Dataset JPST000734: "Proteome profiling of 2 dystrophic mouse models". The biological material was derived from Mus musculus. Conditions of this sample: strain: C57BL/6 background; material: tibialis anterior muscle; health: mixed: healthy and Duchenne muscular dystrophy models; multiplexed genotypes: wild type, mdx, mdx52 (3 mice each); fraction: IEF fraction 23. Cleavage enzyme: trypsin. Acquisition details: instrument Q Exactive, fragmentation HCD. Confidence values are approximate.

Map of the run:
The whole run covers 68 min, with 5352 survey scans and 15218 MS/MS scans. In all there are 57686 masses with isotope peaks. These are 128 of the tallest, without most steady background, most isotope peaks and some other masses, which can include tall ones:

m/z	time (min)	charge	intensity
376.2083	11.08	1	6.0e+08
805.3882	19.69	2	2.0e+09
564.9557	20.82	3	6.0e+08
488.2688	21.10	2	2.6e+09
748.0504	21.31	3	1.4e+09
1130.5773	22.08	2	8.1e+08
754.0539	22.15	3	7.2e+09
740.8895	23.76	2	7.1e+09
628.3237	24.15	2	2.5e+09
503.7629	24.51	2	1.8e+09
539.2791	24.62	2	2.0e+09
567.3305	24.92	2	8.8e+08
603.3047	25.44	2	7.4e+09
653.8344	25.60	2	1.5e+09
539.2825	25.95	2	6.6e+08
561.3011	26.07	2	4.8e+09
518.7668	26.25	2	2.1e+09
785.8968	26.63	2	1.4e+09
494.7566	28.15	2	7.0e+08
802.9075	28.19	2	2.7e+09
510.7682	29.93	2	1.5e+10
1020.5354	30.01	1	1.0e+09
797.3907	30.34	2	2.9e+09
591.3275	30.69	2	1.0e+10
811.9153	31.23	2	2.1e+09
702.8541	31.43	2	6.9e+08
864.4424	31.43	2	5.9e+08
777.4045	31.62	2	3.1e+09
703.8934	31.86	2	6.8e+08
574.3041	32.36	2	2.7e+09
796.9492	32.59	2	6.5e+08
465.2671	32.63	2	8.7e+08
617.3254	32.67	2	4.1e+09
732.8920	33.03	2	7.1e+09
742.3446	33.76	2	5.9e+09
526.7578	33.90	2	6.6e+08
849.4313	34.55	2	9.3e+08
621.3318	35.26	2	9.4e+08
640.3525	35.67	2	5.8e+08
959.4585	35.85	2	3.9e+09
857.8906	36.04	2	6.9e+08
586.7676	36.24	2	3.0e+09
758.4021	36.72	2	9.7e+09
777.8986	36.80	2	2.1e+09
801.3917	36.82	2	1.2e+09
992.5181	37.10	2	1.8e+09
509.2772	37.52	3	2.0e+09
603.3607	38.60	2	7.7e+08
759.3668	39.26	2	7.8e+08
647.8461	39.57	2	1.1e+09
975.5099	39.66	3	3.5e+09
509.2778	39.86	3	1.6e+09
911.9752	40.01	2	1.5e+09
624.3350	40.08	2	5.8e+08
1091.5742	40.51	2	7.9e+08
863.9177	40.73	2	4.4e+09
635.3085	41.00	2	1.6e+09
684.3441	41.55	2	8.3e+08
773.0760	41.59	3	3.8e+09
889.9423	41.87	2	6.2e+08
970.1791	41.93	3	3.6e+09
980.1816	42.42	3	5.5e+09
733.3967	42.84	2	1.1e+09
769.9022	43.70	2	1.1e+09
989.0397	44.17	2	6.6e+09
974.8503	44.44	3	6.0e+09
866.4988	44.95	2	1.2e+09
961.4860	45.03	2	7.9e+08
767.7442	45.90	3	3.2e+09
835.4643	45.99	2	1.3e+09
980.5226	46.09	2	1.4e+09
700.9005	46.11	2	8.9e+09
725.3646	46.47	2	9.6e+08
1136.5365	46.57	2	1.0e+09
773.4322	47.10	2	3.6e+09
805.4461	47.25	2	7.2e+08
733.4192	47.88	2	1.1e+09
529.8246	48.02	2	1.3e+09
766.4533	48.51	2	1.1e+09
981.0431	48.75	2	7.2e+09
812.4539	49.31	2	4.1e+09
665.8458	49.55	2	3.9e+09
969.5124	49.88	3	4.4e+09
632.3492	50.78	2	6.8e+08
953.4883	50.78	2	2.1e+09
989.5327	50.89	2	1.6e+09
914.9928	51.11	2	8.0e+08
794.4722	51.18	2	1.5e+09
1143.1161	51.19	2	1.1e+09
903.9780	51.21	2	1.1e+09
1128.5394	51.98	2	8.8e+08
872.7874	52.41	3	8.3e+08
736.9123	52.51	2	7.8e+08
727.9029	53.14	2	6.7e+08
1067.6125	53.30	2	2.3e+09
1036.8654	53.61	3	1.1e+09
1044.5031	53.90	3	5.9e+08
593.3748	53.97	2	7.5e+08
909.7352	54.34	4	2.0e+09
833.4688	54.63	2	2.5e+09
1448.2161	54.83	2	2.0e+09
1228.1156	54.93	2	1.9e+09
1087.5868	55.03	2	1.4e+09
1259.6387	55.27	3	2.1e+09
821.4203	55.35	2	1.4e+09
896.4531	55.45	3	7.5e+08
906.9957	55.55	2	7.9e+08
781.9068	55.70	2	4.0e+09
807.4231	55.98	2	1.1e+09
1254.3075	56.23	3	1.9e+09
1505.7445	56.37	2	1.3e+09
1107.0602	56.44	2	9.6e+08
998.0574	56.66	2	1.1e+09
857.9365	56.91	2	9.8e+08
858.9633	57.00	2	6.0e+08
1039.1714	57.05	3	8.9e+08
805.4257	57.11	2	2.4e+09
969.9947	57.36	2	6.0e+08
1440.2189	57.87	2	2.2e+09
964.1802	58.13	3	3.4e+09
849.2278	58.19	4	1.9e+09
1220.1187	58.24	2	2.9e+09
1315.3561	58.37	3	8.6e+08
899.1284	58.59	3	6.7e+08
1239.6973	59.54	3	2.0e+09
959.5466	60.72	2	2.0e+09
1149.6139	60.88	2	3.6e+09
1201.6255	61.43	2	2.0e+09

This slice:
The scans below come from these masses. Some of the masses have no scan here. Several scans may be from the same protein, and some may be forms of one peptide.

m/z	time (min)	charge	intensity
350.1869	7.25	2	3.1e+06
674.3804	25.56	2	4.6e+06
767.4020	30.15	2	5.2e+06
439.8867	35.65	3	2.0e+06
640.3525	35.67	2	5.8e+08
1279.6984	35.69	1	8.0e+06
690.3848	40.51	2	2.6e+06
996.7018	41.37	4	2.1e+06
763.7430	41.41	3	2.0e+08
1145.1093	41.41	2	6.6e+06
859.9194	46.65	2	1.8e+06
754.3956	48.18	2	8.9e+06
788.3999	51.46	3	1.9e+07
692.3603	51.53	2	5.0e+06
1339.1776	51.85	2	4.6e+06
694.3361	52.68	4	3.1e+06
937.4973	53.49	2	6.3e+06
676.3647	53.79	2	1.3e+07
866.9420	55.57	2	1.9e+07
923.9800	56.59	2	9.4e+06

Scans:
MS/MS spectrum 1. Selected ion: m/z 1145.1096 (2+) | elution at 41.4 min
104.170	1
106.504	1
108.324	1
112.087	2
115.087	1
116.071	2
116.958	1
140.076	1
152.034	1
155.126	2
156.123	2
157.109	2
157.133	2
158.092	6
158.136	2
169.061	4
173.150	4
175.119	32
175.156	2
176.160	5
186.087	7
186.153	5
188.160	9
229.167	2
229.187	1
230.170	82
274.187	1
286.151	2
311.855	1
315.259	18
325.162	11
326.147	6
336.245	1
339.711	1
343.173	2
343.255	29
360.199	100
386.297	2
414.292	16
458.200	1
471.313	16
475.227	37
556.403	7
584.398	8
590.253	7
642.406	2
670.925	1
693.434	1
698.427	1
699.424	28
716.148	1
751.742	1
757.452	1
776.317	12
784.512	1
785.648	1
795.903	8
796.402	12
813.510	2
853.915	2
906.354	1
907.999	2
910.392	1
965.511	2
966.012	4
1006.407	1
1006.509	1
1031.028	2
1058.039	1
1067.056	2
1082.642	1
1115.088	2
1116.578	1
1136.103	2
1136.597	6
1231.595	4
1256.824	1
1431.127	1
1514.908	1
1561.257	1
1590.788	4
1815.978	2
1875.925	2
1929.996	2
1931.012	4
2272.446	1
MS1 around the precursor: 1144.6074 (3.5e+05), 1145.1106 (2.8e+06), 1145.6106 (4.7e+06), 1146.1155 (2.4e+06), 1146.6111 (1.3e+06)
Best match: (tmt)-LAGLDINK(tmt)TEGEDDGQR (very strong)
Labelled peaks: 175.119 [y1], 360.199 [y3], 475.227 [y4], 590.253 [y5], 776.317 [y7], 1006.407 [y9], 1590.788 [y12], 795.903 [y12^2], 1875.925 [y15], 343.255 [b1], 414.292 [b2], 471.313 [b3], 584.398 [b4], 699.424 [b5], 642.406 [b8^2], 757.452 [b10^2], 907.999 [b13^2], 965.511 [b14^2], 157.109 [y1-H2O], 158.092 [y1-NH3], 286.151 [y2-NH3], 343.173 [y3-NH3], 458.200 [y4-NH3], 315.259 [a1], 386.297 [a2], 556.403 [a4], 1136.103 [precursor-H2O^2], 1136.597 [precursor-NH3^2], 186.087 [int. GQ], 112.087 [Imm-R-NH3], 230.170 [cleaved tag], 796.402 [y12^2 isotope]

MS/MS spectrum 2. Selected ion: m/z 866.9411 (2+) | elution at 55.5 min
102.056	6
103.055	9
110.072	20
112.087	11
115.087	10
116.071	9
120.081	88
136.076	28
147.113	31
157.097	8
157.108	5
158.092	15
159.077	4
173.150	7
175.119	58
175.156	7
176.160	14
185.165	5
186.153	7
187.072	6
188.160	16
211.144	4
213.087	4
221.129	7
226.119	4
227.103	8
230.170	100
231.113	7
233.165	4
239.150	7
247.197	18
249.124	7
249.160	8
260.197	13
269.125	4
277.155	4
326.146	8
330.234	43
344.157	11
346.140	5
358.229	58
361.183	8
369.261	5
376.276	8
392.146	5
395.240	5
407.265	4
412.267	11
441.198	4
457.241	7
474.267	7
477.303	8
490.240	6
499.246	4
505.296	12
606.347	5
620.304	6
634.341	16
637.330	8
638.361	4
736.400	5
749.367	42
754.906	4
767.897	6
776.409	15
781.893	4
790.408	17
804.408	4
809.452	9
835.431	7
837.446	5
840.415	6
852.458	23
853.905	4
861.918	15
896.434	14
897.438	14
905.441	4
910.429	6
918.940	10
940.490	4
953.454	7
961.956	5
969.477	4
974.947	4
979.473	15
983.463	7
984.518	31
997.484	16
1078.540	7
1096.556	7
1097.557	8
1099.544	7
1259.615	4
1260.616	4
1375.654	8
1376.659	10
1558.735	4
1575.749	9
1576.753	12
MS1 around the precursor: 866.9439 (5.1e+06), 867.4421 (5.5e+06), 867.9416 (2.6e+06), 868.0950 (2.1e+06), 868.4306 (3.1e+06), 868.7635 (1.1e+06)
Best match: (tmt)-QFEDFTVYLGER (very strong)
Labelled peaks: 175.119 [y1], 361.183 [y3], 474.267 [y4], 637.330 [y5], 736.400 [y6], 837.446 [y7], 984.518 [y8], 1099.544 [y9], 1375.654 [y11], 358.229 [b1], 505.296 [b2], 634.341 [b3], 749.367 [b4], 896.434 [b5], 997.484 [b6], 1096.556 [b7], 1259.615 [b8], 157.108 [y1-H2O], 158.092 [y1-NH3], 344.157 [y3-NH3], 457.241 [y4-NH3], 620.304 [y5-NH3], 979.473 [b6-H2O], 1078.540 [b7-H2O], 330.234 [a1], 477.303 [a2], 606.347 [a3], 159.077 [int. GE-CO], 187.072 [int. GE], 221.129 [int. FT-CO], 231.113 [int. FT-H2O], 249.124 [int. FT], 249.160 [int. YL-CO], 277.155 [int. YL], 392.146 [int. FED], 102.056 [Imm-E], 112.087 [Imm-R-NH3], 120.081 [Imm-F], 136.076 [Imm-Y], 230.170 [cleaved tag], 897.438 [b5 isotope], 1097.557 [b7 isotope], 1260.616 [b8 isotope], 1376.659 [y11 isotope]

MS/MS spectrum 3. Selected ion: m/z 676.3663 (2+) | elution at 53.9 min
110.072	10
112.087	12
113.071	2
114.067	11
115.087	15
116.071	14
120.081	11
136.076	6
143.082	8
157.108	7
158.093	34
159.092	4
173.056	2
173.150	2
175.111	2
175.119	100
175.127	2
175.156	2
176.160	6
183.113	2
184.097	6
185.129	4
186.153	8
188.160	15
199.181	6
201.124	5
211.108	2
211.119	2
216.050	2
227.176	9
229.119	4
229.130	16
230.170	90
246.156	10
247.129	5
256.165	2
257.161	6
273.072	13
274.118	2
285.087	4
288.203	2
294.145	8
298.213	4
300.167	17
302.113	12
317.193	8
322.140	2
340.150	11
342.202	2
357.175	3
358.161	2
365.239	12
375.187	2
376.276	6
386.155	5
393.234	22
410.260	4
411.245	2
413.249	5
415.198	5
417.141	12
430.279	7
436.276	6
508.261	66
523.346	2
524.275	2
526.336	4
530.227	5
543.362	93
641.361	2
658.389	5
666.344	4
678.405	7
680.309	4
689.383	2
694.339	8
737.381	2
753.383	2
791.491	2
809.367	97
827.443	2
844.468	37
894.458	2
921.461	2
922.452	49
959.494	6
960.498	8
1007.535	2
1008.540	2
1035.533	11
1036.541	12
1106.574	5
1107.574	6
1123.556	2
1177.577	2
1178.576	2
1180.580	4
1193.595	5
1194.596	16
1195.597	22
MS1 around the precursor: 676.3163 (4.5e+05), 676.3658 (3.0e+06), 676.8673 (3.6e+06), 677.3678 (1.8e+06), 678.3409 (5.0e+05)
Best match: (tmt)-YDWDLLAAR (very strong)
Labelled peaks: 175.119 [y1], 246.156 [y2], 317.193 [y3], 430.279 [y4], 543.362 [y5], 658.389 [y6], 844.468 [y7], 959.494 [y8], 393.234 [b1], 508.261 [b2], 694.339 [b3], 809.367 [b4], 922.452 [b5], 1035.533 [b6], 1106.574 [b7], 157.108 [y1-H2O], 158.093 [y1-NH3], 229.130 [y2-NH3], 300.167 [y3-NH3], 413.249 [y4-NH3], 526.336 [y5-NH3], 641.361 [y6-NH3], 827.443 [y7-NH3], 365.239 [a1], 666.344 [a3], 894.458 [a5], 1007.535 [a6], 115.087 [int. AA-CO], 143.082 [int. AA], 185.129 [int. LA], 199.181 [int. LL-CO], 201.124 [int. DL-CO], 227.176 [int. LL], 229.119 [int. DL], 256.165 [int. LAA], 274.118 [int. DW-CO], 298.213 [int. LLA], 302.113 [int. DW], 342.202 [int. DLL], 415.198 [int. WDL], 417.141 [int. DWD], 530.227 [int. DWDL], 112.087 [Imm-R-NH3], 136.076 [Imm-Y], 159.092 [Imm-W], 230.170 [cleaved tag], 1008.540 [a6 isotope], 1036.541 [b6 isotope], 1107.574 [b7 isotope]

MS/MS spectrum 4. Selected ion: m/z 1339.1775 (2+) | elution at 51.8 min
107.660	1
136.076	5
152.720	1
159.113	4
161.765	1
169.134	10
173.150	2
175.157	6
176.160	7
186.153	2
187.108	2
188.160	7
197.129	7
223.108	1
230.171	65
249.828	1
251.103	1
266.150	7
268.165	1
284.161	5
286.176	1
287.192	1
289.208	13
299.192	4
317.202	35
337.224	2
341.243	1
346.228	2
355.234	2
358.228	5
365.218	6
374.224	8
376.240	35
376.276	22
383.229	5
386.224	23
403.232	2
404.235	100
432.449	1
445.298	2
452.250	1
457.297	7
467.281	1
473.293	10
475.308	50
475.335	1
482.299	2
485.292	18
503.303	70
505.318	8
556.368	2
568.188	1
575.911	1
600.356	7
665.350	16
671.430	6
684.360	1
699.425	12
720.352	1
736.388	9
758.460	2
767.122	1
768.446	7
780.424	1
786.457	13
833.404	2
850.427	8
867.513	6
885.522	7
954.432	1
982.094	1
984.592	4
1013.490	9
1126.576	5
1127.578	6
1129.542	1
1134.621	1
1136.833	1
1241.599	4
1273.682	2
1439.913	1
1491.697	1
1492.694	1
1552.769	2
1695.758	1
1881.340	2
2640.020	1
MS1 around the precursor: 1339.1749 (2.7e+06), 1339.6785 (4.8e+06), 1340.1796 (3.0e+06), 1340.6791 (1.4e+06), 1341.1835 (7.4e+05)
Best match: (tmt)-SSVPVSVVSDSYDIYNAC(cam)EK(tmt) (very strong)
Labelled peaks: 376.276 [y1], 505.318 [y2], 665.350 [y3], 736.388 [y4], 850.427 [y5], 1013.490 [y6], 1126.576 [y7], 1241.599 [y8], 1491.697 [y10], 317.202 [b1], 404.235 [b2], 503.303 [b3], 600.356 [b4], 699.425 [b5], 786.457 [b6], 885.522 [b7], 984.592 [b8], 1273.682 [b11], 833.404 [y5-NH3], 386.224 [b2-H2O], 485.292 [b3-H2O], 768.446 [b6-H2O], 867.513 [b7-H2O], 289.208 [a1], 376.240 [a2], 475.308 [a3], 671.430 [a5], 758.460 [a6], 159.113 [int. SV-CO], 169.134 [int. VP-CO], 187.108 [int. SV], 197.129 [int. VP], 223.108 [int. SY-CO], 251.103 [int. SY], 266.150 [int. SVP-H2O], 268.165 [int. VSV-H2O], 284.161 [int. SVP], 286.176 [int. VSV], 383.229 [int. SVPV], 482.299 [int. PVSVV], 136.076 [Imm-Y], 230.171 [cleaved tag], 1127.578 [y7 isotope], 1492.694 [y10 isotope]

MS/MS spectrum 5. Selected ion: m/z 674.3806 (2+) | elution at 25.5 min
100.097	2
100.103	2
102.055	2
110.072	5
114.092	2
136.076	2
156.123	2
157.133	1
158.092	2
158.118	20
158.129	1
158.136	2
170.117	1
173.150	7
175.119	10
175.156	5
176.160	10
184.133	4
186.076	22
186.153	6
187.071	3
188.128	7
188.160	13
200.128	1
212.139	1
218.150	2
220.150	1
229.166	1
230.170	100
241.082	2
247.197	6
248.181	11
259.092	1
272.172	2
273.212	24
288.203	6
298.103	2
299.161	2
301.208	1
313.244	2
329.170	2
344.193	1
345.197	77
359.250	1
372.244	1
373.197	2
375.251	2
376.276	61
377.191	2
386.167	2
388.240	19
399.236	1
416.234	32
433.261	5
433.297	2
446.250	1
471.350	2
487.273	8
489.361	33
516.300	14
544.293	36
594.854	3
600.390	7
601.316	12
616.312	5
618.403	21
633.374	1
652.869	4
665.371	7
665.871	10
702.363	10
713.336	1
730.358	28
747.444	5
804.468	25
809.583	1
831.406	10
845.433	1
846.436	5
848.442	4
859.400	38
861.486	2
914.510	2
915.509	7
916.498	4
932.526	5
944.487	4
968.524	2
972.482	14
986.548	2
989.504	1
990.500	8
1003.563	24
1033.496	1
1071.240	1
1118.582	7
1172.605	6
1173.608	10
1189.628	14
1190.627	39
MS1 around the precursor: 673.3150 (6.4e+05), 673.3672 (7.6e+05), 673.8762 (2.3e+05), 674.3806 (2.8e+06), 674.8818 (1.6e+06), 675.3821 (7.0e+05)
Best match: (tmt)-DAQGEELK(tmt) (very strong)
Labelled peaks: 376.276 [y1], 489.361 [y2], 618.403 [y3], 747.444 [y4], 804.468 [y5], 932.526 [y6], 1003.563 [y7], 345.197 [b1], 416.234 [b2], 544.293 [b3], 601.316 [b4], 730.358 [b5], 859.400 [b6], 972.482 [b7], 359.250 [y1-NH3], 471.350 [y2-H2O], 600.390 [y3-H2O], 914.510 [y6-H2O], 713.336 [b5-NH3], 388.240 [a2], 516.300 [a3], 702.363 [a5], 831.406 [a6], 944.487 [a7], 665.371 [precursor-H2O^2], 665.871 [precursor-NH3^2], 187.071 [int. GE], 241.082 [int. EE-H2O], 259.092 [int. EE], 386.167 [int. AQGE], 102.055 [Imm-E], 230.170 [cleaved tag]

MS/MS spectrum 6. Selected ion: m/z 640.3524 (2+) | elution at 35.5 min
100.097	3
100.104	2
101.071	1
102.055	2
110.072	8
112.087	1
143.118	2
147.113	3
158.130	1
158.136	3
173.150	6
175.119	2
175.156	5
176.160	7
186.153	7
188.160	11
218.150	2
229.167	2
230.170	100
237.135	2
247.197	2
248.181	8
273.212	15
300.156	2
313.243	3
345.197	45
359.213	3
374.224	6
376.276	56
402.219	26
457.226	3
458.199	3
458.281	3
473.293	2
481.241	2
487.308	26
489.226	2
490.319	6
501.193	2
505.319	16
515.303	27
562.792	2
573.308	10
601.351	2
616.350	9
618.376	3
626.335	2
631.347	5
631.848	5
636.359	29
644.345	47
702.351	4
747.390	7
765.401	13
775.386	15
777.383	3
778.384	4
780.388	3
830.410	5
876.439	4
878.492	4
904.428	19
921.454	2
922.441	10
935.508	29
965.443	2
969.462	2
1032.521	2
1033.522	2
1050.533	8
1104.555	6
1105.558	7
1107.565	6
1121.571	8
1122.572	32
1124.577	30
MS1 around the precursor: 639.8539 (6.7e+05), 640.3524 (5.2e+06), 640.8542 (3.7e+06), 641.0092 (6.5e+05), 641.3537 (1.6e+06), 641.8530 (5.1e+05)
Best match: (tmt)-DGLEMEK(tmt) (very strong)
Labelled peaks: 376.276 [y1], 505.319 [y2], 636.359 [y3], 765.401 [y4], 878.492 [y5], 935.508 [y6], 345.197 [b1], 402.219 [b2], 515.303 [b3], 644.345 [b4], 775.386 [b5], 904.428 [b6], 747.390 [y4-H2O], 626.335 [b4-H2O], 374.224 [a2], 487.308 [a3], 616.350 [a4], 876.439 [a6], 631.347 [precursor-H2O^2], 300.156 [int. GLE], 102.055 [Imm-E], 230.170 [cleaved tag], 631.848 [precursor-H2O^2 isotope]

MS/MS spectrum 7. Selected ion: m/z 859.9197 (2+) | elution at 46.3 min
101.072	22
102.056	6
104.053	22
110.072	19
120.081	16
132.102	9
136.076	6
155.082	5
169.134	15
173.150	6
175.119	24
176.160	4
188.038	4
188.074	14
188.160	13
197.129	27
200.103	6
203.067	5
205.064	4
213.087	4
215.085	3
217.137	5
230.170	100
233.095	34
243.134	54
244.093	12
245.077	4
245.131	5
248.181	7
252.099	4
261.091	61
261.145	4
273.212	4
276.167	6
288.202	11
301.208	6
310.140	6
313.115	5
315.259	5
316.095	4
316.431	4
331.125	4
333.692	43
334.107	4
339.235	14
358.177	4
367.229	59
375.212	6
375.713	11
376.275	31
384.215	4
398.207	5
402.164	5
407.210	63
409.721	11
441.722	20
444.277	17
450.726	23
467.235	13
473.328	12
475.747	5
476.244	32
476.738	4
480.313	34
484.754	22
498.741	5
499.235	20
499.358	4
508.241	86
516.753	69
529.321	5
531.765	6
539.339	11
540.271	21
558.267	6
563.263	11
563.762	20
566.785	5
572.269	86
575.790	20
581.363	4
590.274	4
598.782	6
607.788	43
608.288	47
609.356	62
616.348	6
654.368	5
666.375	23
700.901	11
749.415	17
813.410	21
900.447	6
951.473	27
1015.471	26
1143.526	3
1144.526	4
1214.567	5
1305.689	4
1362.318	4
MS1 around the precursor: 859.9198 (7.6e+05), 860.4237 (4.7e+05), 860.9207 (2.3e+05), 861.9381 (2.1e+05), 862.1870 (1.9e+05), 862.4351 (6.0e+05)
Best match: (tmt)-HLEGM(ox)SDQAIMEL (very strong)
Labelled peaks: 132.102 [y1], 261.145 [y2], 367.229 [b1], 480.313 [b2], 609.356 [b3], 666.375 [b4], 813.410 [b5], 900.447 [b6], 450.726 [b6^2], 1015.471 [b7], 508.241 [b7^2], 1143.526 [b8], 572.269 [b8^2], 1214.567 [b9], 607.788 [b9^2], 243.134 [y2-H2O], 749.415 [b5-CH4SO], 441.722 [b6-H2O^2], 951.473 [b7-CH4SO], 499.235 [b7-H2O^2], 563.263 [b8-H2O^2], 598.782 [b9-H2O^2], 339.235 [a1], 581.363 [a3], 313.115 [int. SDQ-H2O], 316.095 [int. EGM(ox)-H2O], 331.125 [int. SDQ], 334.107 [int. EGM(ox)], 402.164 [int. SDQA], 101.072 [Imm-Q], 102.056 [Imm-E], 104.053 [Imm-M], 110.072 [Imm-H], 230.170 [cleaved tag], 608.288 [b9^2 isotope], 1144.526 [b8 isotope]

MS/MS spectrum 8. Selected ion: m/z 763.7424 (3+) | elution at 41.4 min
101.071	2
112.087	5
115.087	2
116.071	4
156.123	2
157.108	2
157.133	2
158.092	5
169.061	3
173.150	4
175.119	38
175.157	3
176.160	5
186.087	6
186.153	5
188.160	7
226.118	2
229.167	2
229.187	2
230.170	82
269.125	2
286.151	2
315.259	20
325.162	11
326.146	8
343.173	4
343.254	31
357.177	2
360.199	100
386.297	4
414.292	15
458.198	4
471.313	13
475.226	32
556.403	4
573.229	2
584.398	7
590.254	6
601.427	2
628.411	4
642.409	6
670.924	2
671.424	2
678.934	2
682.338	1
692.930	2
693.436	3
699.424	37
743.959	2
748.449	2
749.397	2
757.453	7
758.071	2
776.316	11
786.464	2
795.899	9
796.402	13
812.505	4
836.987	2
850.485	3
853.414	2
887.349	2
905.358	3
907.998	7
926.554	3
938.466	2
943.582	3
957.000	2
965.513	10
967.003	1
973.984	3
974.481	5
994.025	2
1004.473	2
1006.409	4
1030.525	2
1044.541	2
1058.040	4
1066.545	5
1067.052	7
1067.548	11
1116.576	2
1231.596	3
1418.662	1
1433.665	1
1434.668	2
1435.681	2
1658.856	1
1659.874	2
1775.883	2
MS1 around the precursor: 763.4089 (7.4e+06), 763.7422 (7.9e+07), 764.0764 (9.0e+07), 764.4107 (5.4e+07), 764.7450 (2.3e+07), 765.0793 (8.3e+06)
The same neutral mass as scan 1, in a different charge state and at about the same time. Shared peaks include scan 1's b14^2, y1, y3, y4, y5, y7, y9 and y12^2.
Best match: (tmt)-LAGLDINK(tmt)TEGEDDGQR (very strong)
Labelled peaks: 175.119 [y1], 360.199 [y3], 475.226 [y4], 590.254 [y5], 776.316 [y7], 905.358 [y8], 1006.409 [y9], 682.338 [y10^2], 795.899 [y12^2], 853.414 [y13^2], 938.466 [y15^2], 973.984 [y16^2], 343.254 [b1], 414.292 [b2], 471.313 [b3], 584.398 [b4], 699.424 [b5], 812.505 [b6], 926.554 [b7], 642.409 [b8^2], 692.930 [b9^2], 757.453 [b10^2], 850.485 [b12^2], 907.998 [b13^2], 965.513 [b14^2], 994.025 [b15^2], 157.108 [y1-H2O], 158.092 [y1-NH3], 286.151 [y2-NH3], 343.173 [y3-NH3], 458.198 [y4-NH3], 573.229 [y5-NH3], 887.349 [y8-H2O], 748.449 [b10-H2O^2], 957.000 [b14-NH3^2], 315.259 [a1], 386.297 [a2], 556.403 [a4], 758.071 [precursor-NH3^3], 186.087 [int. GQ], 357.177 [int. AGLD], 101.071 [Imm-Q], 112.087 [Imm-R-NH3], 230.170 [cleaved tag], 693.436 [b9^2 isotope], 796.402 [y12^2 isotope], 974.481 [y16^2 isotope]

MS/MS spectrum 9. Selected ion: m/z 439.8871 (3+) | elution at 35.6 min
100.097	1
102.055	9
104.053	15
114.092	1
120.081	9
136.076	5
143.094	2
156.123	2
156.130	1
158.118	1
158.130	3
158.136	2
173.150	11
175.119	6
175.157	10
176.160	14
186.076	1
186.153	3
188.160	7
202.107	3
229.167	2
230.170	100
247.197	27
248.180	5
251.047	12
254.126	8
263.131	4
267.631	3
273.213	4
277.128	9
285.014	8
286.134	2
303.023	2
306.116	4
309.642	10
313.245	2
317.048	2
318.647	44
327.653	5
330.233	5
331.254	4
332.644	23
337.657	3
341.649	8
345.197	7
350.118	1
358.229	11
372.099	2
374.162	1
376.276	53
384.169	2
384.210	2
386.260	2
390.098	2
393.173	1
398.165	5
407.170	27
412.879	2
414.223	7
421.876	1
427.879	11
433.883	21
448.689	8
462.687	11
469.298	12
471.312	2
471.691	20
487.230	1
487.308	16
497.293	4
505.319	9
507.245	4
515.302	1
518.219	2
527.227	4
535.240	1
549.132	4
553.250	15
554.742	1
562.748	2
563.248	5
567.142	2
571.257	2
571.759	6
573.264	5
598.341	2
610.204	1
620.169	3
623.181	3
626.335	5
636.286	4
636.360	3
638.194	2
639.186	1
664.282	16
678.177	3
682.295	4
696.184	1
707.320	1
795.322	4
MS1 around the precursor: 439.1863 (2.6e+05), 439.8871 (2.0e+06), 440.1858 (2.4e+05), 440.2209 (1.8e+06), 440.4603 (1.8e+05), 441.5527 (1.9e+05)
Against scan 6, the neutral mass is about 37.95 Da heavier. The peaks in common include scan 6's b1, b3, y1, y2 and y3. Shifted by that mass: scan 6's b4 to 682.295.
Best match: (tmt)-DGLEMEK(tmt) + a calcium ion in place of two protons (+37.947 Da) (site open) (strong)
Labelled peaks: 376.276 [y1], 505.319 [y2], 636.360 [y3], 487.230 [y6^2], 345.197 [b1], 515.302 [b3], 682.295 [b4], 393.173 [y4-H2O^2], 384.210 [b2-H2O], 497.293 [b3-H2O], 664.282 [b4-H2O], 795.322 [b5-H2O], 487.308 [a3], 433.883 [precursor-H2O^3], 102.055 [Imm-E], 104.053 [Imm-M], 230.170 [cleaved tag]

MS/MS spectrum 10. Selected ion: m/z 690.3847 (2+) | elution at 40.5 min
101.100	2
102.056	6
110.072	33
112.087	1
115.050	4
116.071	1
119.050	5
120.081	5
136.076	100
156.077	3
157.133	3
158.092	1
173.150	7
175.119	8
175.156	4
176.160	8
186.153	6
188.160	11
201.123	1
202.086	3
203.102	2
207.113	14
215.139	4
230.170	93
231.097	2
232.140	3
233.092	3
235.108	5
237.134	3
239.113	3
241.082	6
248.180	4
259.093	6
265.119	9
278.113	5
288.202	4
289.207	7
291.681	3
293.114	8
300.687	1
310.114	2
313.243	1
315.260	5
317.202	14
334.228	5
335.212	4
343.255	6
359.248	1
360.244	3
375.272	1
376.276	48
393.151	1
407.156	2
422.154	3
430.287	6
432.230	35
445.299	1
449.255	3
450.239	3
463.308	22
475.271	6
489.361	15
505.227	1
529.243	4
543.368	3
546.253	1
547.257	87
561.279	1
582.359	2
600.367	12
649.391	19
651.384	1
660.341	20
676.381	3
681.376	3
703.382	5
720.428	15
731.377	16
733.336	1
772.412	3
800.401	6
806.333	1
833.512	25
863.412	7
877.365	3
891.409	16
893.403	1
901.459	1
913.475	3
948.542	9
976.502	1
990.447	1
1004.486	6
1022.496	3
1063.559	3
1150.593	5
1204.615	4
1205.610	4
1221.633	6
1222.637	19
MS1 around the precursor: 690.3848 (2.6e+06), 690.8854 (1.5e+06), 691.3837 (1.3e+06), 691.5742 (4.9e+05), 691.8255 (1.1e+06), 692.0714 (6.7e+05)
Best match: (tmt)-SDDLAC(cam)LK(tmt) (very strong)
Labelled peaks: 376.276 [y1], 489.361 [y2], 649.391 [y3], 720.428 [y4], 833.512 [y5], 948.542 [y6], 1063.559 [y7], 317.202 [b1], 432.230 [b2], 547.257 [b3], 660.341 [b4], 731.377 [b5], 891.409 [b6], 1004.486 [b7], 359.248 [y1-NH3], 529.243 [b3-H2O], 289.207 [a1], 703.382 [a5], 863.412 [a6], 976.502 [a7], 681.376 [precursor-H2O^2], 230.170 [cleaved tag]

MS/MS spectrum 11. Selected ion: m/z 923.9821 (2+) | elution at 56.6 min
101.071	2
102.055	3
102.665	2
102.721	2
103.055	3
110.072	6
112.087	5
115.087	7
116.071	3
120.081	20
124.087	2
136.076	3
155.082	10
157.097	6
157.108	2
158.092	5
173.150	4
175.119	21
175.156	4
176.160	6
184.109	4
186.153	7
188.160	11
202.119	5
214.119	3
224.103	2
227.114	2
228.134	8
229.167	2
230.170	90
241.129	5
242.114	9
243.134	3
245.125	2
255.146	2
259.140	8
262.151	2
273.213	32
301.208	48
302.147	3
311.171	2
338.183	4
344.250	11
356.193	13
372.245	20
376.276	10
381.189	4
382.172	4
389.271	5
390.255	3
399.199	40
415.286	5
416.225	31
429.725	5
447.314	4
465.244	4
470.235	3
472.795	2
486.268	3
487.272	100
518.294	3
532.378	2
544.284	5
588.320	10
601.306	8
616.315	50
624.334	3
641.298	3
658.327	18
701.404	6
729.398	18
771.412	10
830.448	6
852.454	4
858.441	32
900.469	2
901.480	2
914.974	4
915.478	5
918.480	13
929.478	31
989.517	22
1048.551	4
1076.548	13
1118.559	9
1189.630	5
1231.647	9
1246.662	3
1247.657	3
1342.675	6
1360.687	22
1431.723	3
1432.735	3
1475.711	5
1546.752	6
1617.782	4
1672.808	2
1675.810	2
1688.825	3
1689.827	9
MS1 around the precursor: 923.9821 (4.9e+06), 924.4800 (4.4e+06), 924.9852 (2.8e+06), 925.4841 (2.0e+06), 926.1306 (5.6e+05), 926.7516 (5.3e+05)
Best match: (tmt)-AADELEAFLGGGAPGSR (very strong)
Labelled peaks: 175.119 [y1], 262.151 [y2], 416.225 [y4], 544.284 [y6], 601.306 [y7], 658.327 [y8], 771.412 [y9], 918.480 [y10], 989.517 [y11], 1118.559 [y12], 1231.647 [y13], 1475.711 [y15], 1546.752 [y16], 301.208 [b1], 372.245 [b2], 487.272 [b3], 616.315 [b4], 729.398 [b5], 858.441 [b6], 929.478 [b7], 1076.548 [b8], 1189.630 [b9], 1246.662 [b10], 1360.687 [b12], 1431.723 [b13], 157.108 [y1-H2O], 158.092 [y1-NH3], 245.125 [y2-NH3], 302.147 [y3-NH3], 399.199 [y4-NH3], 470.235 [y5-NH3], 641.298 [y8-NH3], 900.469 [y10-H2O], 1342.675 [b12-H2O], 273.213 [a1], 344.250 [a2], 588.320 [a4], 701.404 [a5], 830.448 [a6], 901.480 [a7], 1048.551 [a8], 914.974 [precursor-H2O^2], 155.082 [int. PG], 224.103 [int. PGS-H2O], 228.134 [int. LGG], 242.114 [int. PGS], 243.134 [int. EL], 102.055 [Imm-E], 112.087 [Imm-R-NH3], 120.081 [Imm-F], 230.170 [cleaved tag], 915.478 [precursor-H2O^2 isotope], 1247.657 [b10 isotope], 1432.735 [b13 isotope]

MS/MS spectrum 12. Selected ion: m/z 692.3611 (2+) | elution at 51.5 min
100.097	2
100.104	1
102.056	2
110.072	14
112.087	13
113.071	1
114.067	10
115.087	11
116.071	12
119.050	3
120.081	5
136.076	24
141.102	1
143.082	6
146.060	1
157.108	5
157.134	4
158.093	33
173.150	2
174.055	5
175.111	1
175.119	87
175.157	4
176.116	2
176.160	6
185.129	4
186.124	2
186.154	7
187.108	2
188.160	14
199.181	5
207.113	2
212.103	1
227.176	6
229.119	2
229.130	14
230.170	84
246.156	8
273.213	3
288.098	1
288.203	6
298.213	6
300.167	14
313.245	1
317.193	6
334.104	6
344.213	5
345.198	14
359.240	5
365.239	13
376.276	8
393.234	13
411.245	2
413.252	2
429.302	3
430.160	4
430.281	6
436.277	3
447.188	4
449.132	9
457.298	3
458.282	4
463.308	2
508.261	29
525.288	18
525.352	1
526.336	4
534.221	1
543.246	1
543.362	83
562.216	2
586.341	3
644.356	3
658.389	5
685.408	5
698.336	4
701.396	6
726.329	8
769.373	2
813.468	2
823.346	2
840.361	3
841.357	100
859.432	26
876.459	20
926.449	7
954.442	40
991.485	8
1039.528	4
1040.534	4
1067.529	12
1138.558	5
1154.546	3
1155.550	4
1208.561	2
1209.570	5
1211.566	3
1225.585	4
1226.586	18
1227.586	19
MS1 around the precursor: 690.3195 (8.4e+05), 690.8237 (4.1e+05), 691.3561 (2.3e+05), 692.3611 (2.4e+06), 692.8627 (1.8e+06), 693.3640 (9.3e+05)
Against scan 3, this peptide measures about 31.99 Da heavier. The peaks in common include scan 3's b1, b2, y1, y2, y3, y4, y5 and y6. Moved by the same mass: scan 3's b3 to 726.329, b4 to 841.357, b5 to 954.442, b6 to 1067.529, b7 to 1138.558.
Best match: (tmt)-YDW(diox)DLLAAR (strong)
Labelled peaks: 175.119 [y1], 246.156 [y2], 317.193 [y3], 430.281 [y4], 543.362 [y5], 658.389 [y6], 876.459 [y7], 991.485 [y8], 393.234 [b1], 508.261 [b2], 726.329 [b3], 841.357 [b4], 954.442 [b5], 1067.529 [b6], 1138.558 [b7], 157.108 [y1-H2O], 158.093 [y1-NH3], 229.130 [y2-NH3], 300.167 [y3-NH3], 413.252 [y4-NH3], 526.336 [y5-NH3], 859.432 [y7-NH3], 823.346 [b4-H2O], 365.239 [a1], 698.336 [a3], 926.449 [a5], 1039.528 [a6], 115.087 [int. AA-CO], 143.082 [int. AA], 157.134 [int. LA-CO], 185.129 [int. LA], 199.181 [int. LL-CO], 227.176 [int. LL], 229.119 [int. DL], 298.213 [int. LLA], 334.104 [int. DW(diox)], 447.188 [int. W(diox)DL], 449.132 [int. DW(diox)D], 562.216 [int. DW(diox)DL], 112.087 [Imm-R-NH3], 136.076 [Imm-Y], 230.170 [cleaved tag], 1040.534 [a6 isotope]

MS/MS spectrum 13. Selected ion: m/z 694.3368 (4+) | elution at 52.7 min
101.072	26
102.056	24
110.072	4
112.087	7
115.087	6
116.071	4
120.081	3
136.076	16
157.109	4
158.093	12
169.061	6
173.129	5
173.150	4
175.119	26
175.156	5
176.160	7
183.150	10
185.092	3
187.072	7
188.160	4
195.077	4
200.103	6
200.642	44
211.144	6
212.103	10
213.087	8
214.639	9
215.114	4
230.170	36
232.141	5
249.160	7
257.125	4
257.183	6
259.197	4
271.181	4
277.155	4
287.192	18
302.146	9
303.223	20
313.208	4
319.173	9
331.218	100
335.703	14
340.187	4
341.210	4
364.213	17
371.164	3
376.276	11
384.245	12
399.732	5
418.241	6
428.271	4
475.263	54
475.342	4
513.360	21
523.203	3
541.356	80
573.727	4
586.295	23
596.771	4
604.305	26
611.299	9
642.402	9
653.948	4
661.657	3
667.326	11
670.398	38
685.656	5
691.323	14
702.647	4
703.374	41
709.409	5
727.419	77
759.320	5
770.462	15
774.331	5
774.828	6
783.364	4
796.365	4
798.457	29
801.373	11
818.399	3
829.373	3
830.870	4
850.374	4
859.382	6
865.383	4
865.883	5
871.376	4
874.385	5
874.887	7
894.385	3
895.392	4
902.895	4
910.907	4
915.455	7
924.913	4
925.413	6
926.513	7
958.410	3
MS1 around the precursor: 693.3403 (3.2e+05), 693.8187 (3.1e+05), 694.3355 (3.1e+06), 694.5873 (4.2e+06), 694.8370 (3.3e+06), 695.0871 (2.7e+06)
Best match: none found

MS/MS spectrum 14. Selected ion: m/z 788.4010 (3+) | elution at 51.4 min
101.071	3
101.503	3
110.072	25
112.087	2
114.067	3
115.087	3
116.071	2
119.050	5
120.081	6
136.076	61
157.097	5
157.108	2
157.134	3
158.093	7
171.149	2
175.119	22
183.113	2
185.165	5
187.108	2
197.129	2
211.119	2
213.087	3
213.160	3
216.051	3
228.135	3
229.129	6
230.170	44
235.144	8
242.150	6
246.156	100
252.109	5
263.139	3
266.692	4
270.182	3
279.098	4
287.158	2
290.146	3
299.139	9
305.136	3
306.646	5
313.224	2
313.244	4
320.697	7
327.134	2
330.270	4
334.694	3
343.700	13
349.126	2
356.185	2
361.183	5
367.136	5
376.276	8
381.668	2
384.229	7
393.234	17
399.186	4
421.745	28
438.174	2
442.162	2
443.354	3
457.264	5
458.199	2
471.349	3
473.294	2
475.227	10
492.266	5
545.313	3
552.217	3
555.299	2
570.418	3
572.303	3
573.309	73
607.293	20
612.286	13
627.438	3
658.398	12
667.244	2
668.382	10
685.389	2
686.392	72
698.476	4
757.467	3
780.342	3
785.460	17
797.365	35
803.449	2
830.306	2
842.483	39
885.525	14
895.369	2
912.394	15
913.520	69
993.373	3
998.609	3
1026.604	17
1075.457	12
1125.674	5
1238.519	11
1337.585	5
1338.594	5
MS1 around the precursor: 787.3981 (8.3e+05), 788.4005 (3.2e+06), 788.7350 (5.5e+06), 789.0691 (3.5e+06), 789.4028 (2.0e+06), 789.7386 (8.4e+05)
Best match: (tmt)-DK(succ)LVGAIVYYDGQHNDAR (strong)
Labelled peaks: 175.119 [y1], 246.156 [y2], 361.183 [y3], 475.227 [y4], 612.286 [y5], 306.646 [y5^2], 797.365 [y7], 399.186 [y7^2], 912.394 [y8], 1075.457 [y9], 1238.519 [y10], 1337.585 [y11], 573.309 [b2], 287.158 [b2^2], 686.392 [b3], 343.700 [b3^2], 785.460 [b4], 393.234 [b4^2], 842.483 [b5], 421.745 [b5^2], 913.520 [b6], 457.264 [b6^2], 1026.604 [b7], 1125.674 [b8], 157.108 [y1-H2O], 158.093 [y1-NH3], 229.129 [y2-NH3], 458.199 [y4-NH3], 780.342 [y7-NH3], 895.369 [y8-NH3], 555.299 [b2-H2O], 668.382 [b3-H2O], 334.694 [b3-H2O^2], 384.229 [b4-H2O^2], 545.313 [a2], 658.398 [a3], 757.467 [a4], 885.525 [a6], 998.609 [a7], 157.097 [int. VG], 185.165 [int. LV-CO], 213.160 [int. LV], 228.135 [int. VGA], 235.144 [int. VY-CO], 242.150 [int. GAI], 252.109 [int. HN], 263.139 [int. VY], 270.182 [int. LVG], 279.098 [int. YD], 299.139 [int. YY-CO], 327.134 [int. YY], 367.136 [int. HND], 438.174 [int. DGQH], 442.162 [int. YYD], 101.071 [Imm-Q], 110.072 [Imm-H], 112.087 [Imm-R-NH3], 136.076 [Imm-Y], 230.170 [cleaved tag], 1338.594 [y11 isotope]

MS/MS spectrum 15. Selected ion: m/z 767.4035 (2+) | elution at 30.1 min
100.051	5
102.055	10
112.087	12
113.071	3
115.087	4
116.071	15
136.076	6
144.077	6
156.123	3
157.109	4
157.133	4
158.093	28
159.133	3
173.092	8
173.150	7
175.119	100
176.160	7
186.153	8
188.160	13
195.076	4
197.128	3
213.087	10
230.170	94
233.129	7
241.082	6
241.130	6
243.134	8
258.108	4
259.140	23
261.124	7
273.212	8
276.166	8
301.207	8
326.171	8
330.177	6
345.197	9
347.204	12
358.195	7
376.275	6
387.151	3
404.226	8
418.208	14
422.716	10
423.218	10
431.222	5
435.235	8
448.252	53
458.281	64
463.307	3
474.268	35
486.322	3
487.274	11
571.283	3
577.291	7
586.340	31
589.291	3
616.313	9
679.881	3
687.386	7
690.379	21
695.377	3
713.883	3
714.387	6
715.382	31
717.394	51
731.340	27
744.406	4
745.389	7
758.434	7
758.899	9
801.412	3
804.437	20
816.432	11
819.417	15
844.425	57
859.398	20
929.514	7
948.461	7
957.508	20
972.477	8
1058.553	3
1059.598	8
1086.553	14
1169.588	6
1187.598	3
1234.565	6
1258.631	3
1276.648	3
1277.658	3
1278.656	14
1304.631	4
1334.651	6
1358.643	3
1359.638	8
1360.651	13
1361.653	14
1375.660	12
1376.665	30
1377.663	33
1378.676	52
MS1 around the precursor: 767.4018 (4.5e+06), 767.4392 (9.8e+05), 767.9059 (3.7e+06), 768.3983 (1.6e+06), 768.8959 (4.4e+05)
Best match: (tmt)-K(succ)QEELETATR (strong)
Labelled peaks: 175.119 [y1], 276.166 [y2], 347.204 [y3], 448.252 [y4], 577.291 [y5], 690.379 [y6], 819.417 [y7], 948.461 [y8], 458.281 [b1], 586.340 [b2], 715.382 [b3], 844.425 [b4], 957.508 [b5], 1086.553 [b6], 1187.598 [b7], 1258.631 [b8], 157.109 [y1-H2O], 158.093 [y1-NH3], 259.140 [y2-NH3], 330.177 [y3-NH3], 431.222 [y4-NH3], 801.412 [y7-H2O], 1169.588 [b7-H2O], 687.386 [a3], 816.432 [a4], 929.514 [a5], 1058.553 [a6], 387.151 [int. QEE], 102.055 [Imm-E], 112.087 [Imm-R-NH3], 230.170 [cleaved tag]

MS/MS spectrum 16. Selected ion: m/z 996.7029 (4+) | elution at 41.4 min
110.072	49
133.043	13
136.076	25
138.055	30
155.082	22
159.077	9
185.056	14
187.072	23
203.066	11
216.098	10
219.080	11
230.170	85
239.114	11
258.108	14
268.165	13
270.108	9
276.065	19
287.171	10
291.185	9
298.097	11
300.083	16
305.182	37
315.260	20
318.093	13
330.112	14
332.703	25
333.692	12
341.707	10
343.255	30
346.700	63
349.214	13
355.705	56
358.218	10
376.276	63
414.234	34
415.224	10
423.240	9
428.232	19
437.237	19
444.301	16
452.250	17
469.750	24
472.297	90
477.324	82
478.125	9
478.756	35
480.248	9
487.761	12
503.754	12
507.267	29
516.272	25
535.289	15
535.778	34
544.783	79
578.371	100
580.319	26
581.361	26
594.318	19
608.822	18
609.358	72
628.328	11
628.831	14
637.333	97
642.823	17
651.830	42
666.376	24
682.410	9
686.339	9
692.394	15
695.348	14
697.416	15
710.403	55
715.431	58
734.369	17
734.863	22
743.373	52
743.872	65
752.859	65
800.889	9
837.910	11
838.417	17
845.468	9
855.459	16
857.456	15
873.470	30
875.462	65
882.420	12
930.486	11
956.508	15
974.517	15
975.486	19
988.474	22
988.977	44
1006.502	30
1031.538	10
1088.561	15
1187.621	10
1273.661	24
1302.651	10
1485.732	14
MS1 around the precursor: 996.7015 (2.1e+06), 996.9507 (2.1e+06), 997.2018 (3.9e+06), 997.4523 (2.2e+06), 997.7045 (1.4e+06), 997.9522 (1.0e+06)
Best match: (tmt)-IEHTYTGGVDSDLGEAM(ox)SDC(cam)DPDGPLMC(cam)HTTK(tmt) (very strong)
Labelled peaks: 376.276 [y1], 477.324 [y2], 578.371 [y3], 715.431 [y4], 358.218 [y4^2], 875.462 [y5], 1006.502 [y6], 503.754 [y6^2], 608.822 [y8^2], 1273.661 [y9], 637.333 [y9^2], 1485.732 [y11], 743.373 [y11^2], 800.889 [y12^2], 343.255 [b1], 472.297 [b2], 609.358 [b3], 305.182 [b3^2], 710.403 [b4], 355.705 [b4^2], 873.470 [b5], 437.237 [b5^2], 974.517 [b6], 487.761 [b6^2], 1031.538 [b7], 516.272 [b7^2], 1088.561 [b8], 544.783 [b8^2], 1187.621 [b9], 594.318 [b9^2], 1302.651 [b10], 651.830 [b10^2], 695.348 [b11^2], 752.859 [b12^2], 837.910 [b14^2], 697.416 [y4-H2O], 349.214 [y4-H2O^2], 857.456 [y5-H2O], 628.328 [y9-H2O^2], 734.369 [y11-H2O^2], 734.863 [y11-NH3^2], 692.394 [b4-H2O], 346.700 [b4-H2O^2], 855.459 [b5-H2O], 428.232 [b5-H2O^2], 956.508 [b6-H2O], 478.756 [b6-H2O^2], 507.267 [b7-H2O^2], 535.778 [b8-H2O^2], 642.823 [b10-H2O^2], 686.339 [b11-H2O^2], 315.260 [a1], 444.301 [a2], 581.361 [a3], 682.410 [a4], 845.468 [a5], 155.082 [int. GP], 159.077 [int. TG], 185.056 [int. DS-H2O], 187.072 [int. GE], 203.066 [int. DS], 216.098 [int. TGG], 219.080 [int. AM(ox)], 239.114 [int. HT], 258.108 [int. GEA], 268.165 [int. GPL], 270.108 [int. PDG], 276.065 [int. DC(cam)], 298.097 [int. C(cam)H], 300.083 [int. DSD-H2O], 318.093 [int. DSD], 478.125 [int. SDC(cam)D], 480.248 [int. PDGPL], 110.072 [Imm-H], 133.043 [Imm-C(cam)], 136.076 [Imm-Y], 230.170 [cleaved tag], 628.831 [y9-H2O^2 isotope], 743.872 [y11^2 isotope], 838.417 [b14^2 isotope]

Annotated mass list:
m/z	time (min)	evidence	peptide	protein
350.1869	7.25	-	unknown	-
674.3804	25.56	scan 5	(tmt)-DAQGEELK(tmt)	Erc1
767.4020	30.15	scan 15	(tmt)-K(succ)QEELETATR	Gpd2
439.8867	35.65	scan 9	(tmt)-DGLEMEK(tmt) with a calcium ion in place of two protons (+37.947 Da) (unlocalised)	Tpt1
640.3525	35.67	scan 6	(tmt)-DGLEMEK(tmt)	Tpt1
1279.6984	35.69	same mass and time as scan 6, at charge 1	(tmt)-DGLEMEK(tmt)	Tpt1
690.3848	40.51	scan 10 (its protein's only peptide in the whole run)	(tmt)-SDDLAC(cam)LK(tmt)	Sirt4 (rests on one peptide)
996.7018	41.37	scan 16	(tmt)-IEHTYTGGVDSDLGEAM(ox)SDC(cam)DPDGPLMC(cam)HTTK(tmt)	Eftud2
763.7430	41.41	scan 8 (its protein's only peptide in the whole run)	(tmt)-LAGLDINK(tmt)TEGEDDGQR	Pkia (rests on one peptide)
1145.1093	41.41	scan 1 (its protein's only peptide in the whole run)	(tmt)-LAGLDINK(tmt)TEGEDDGQR	Pkia (rests on one peptide)
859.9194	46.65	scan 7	(tmt)-HLEGM(ox)SDQAIMEL	Pgam2
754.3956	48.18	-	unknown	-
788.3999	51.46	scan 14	(tmt)-DK(succ)LVGAIVYYDGQHNDAR	Gpd2
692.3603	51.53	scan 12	(tmt)-YDW(diox)DLLAAR	Eftud2
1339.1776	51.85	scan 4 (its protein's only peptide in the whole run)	(tmt)-SSVPVSVVSDSYDIYNAC(cam)EK(tmt)	Nampt (rests on one peptide)
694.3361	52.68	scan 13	unknown	-
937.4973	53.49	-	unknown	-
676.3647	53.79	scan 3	(tmt)-YDWDLLAAR	Eftud2
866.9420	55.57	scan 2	(tmt)-QFEDFTVYLGER	Cp
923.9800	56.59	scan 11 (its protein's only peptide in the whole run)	(tmt)-AADELEAFLGGGAPGSR	Rabl6 (rests on one peptide)

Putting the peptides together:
- Scans 3, 12 and 16: 2 peptides of 116 kDa U5 small nuclear ribonucleoprotein component (Eftud2, O08810). These scans cover residues 448-479 and 721-729 of its 971 residues.
- Scans 14 and 15: 2 peptides of Glycerol-3-phosphate dehydrogenase, mitochondrial (Gpd2, Q64521). These scans cover residues 210-227 and 588-597 of its 727 residues.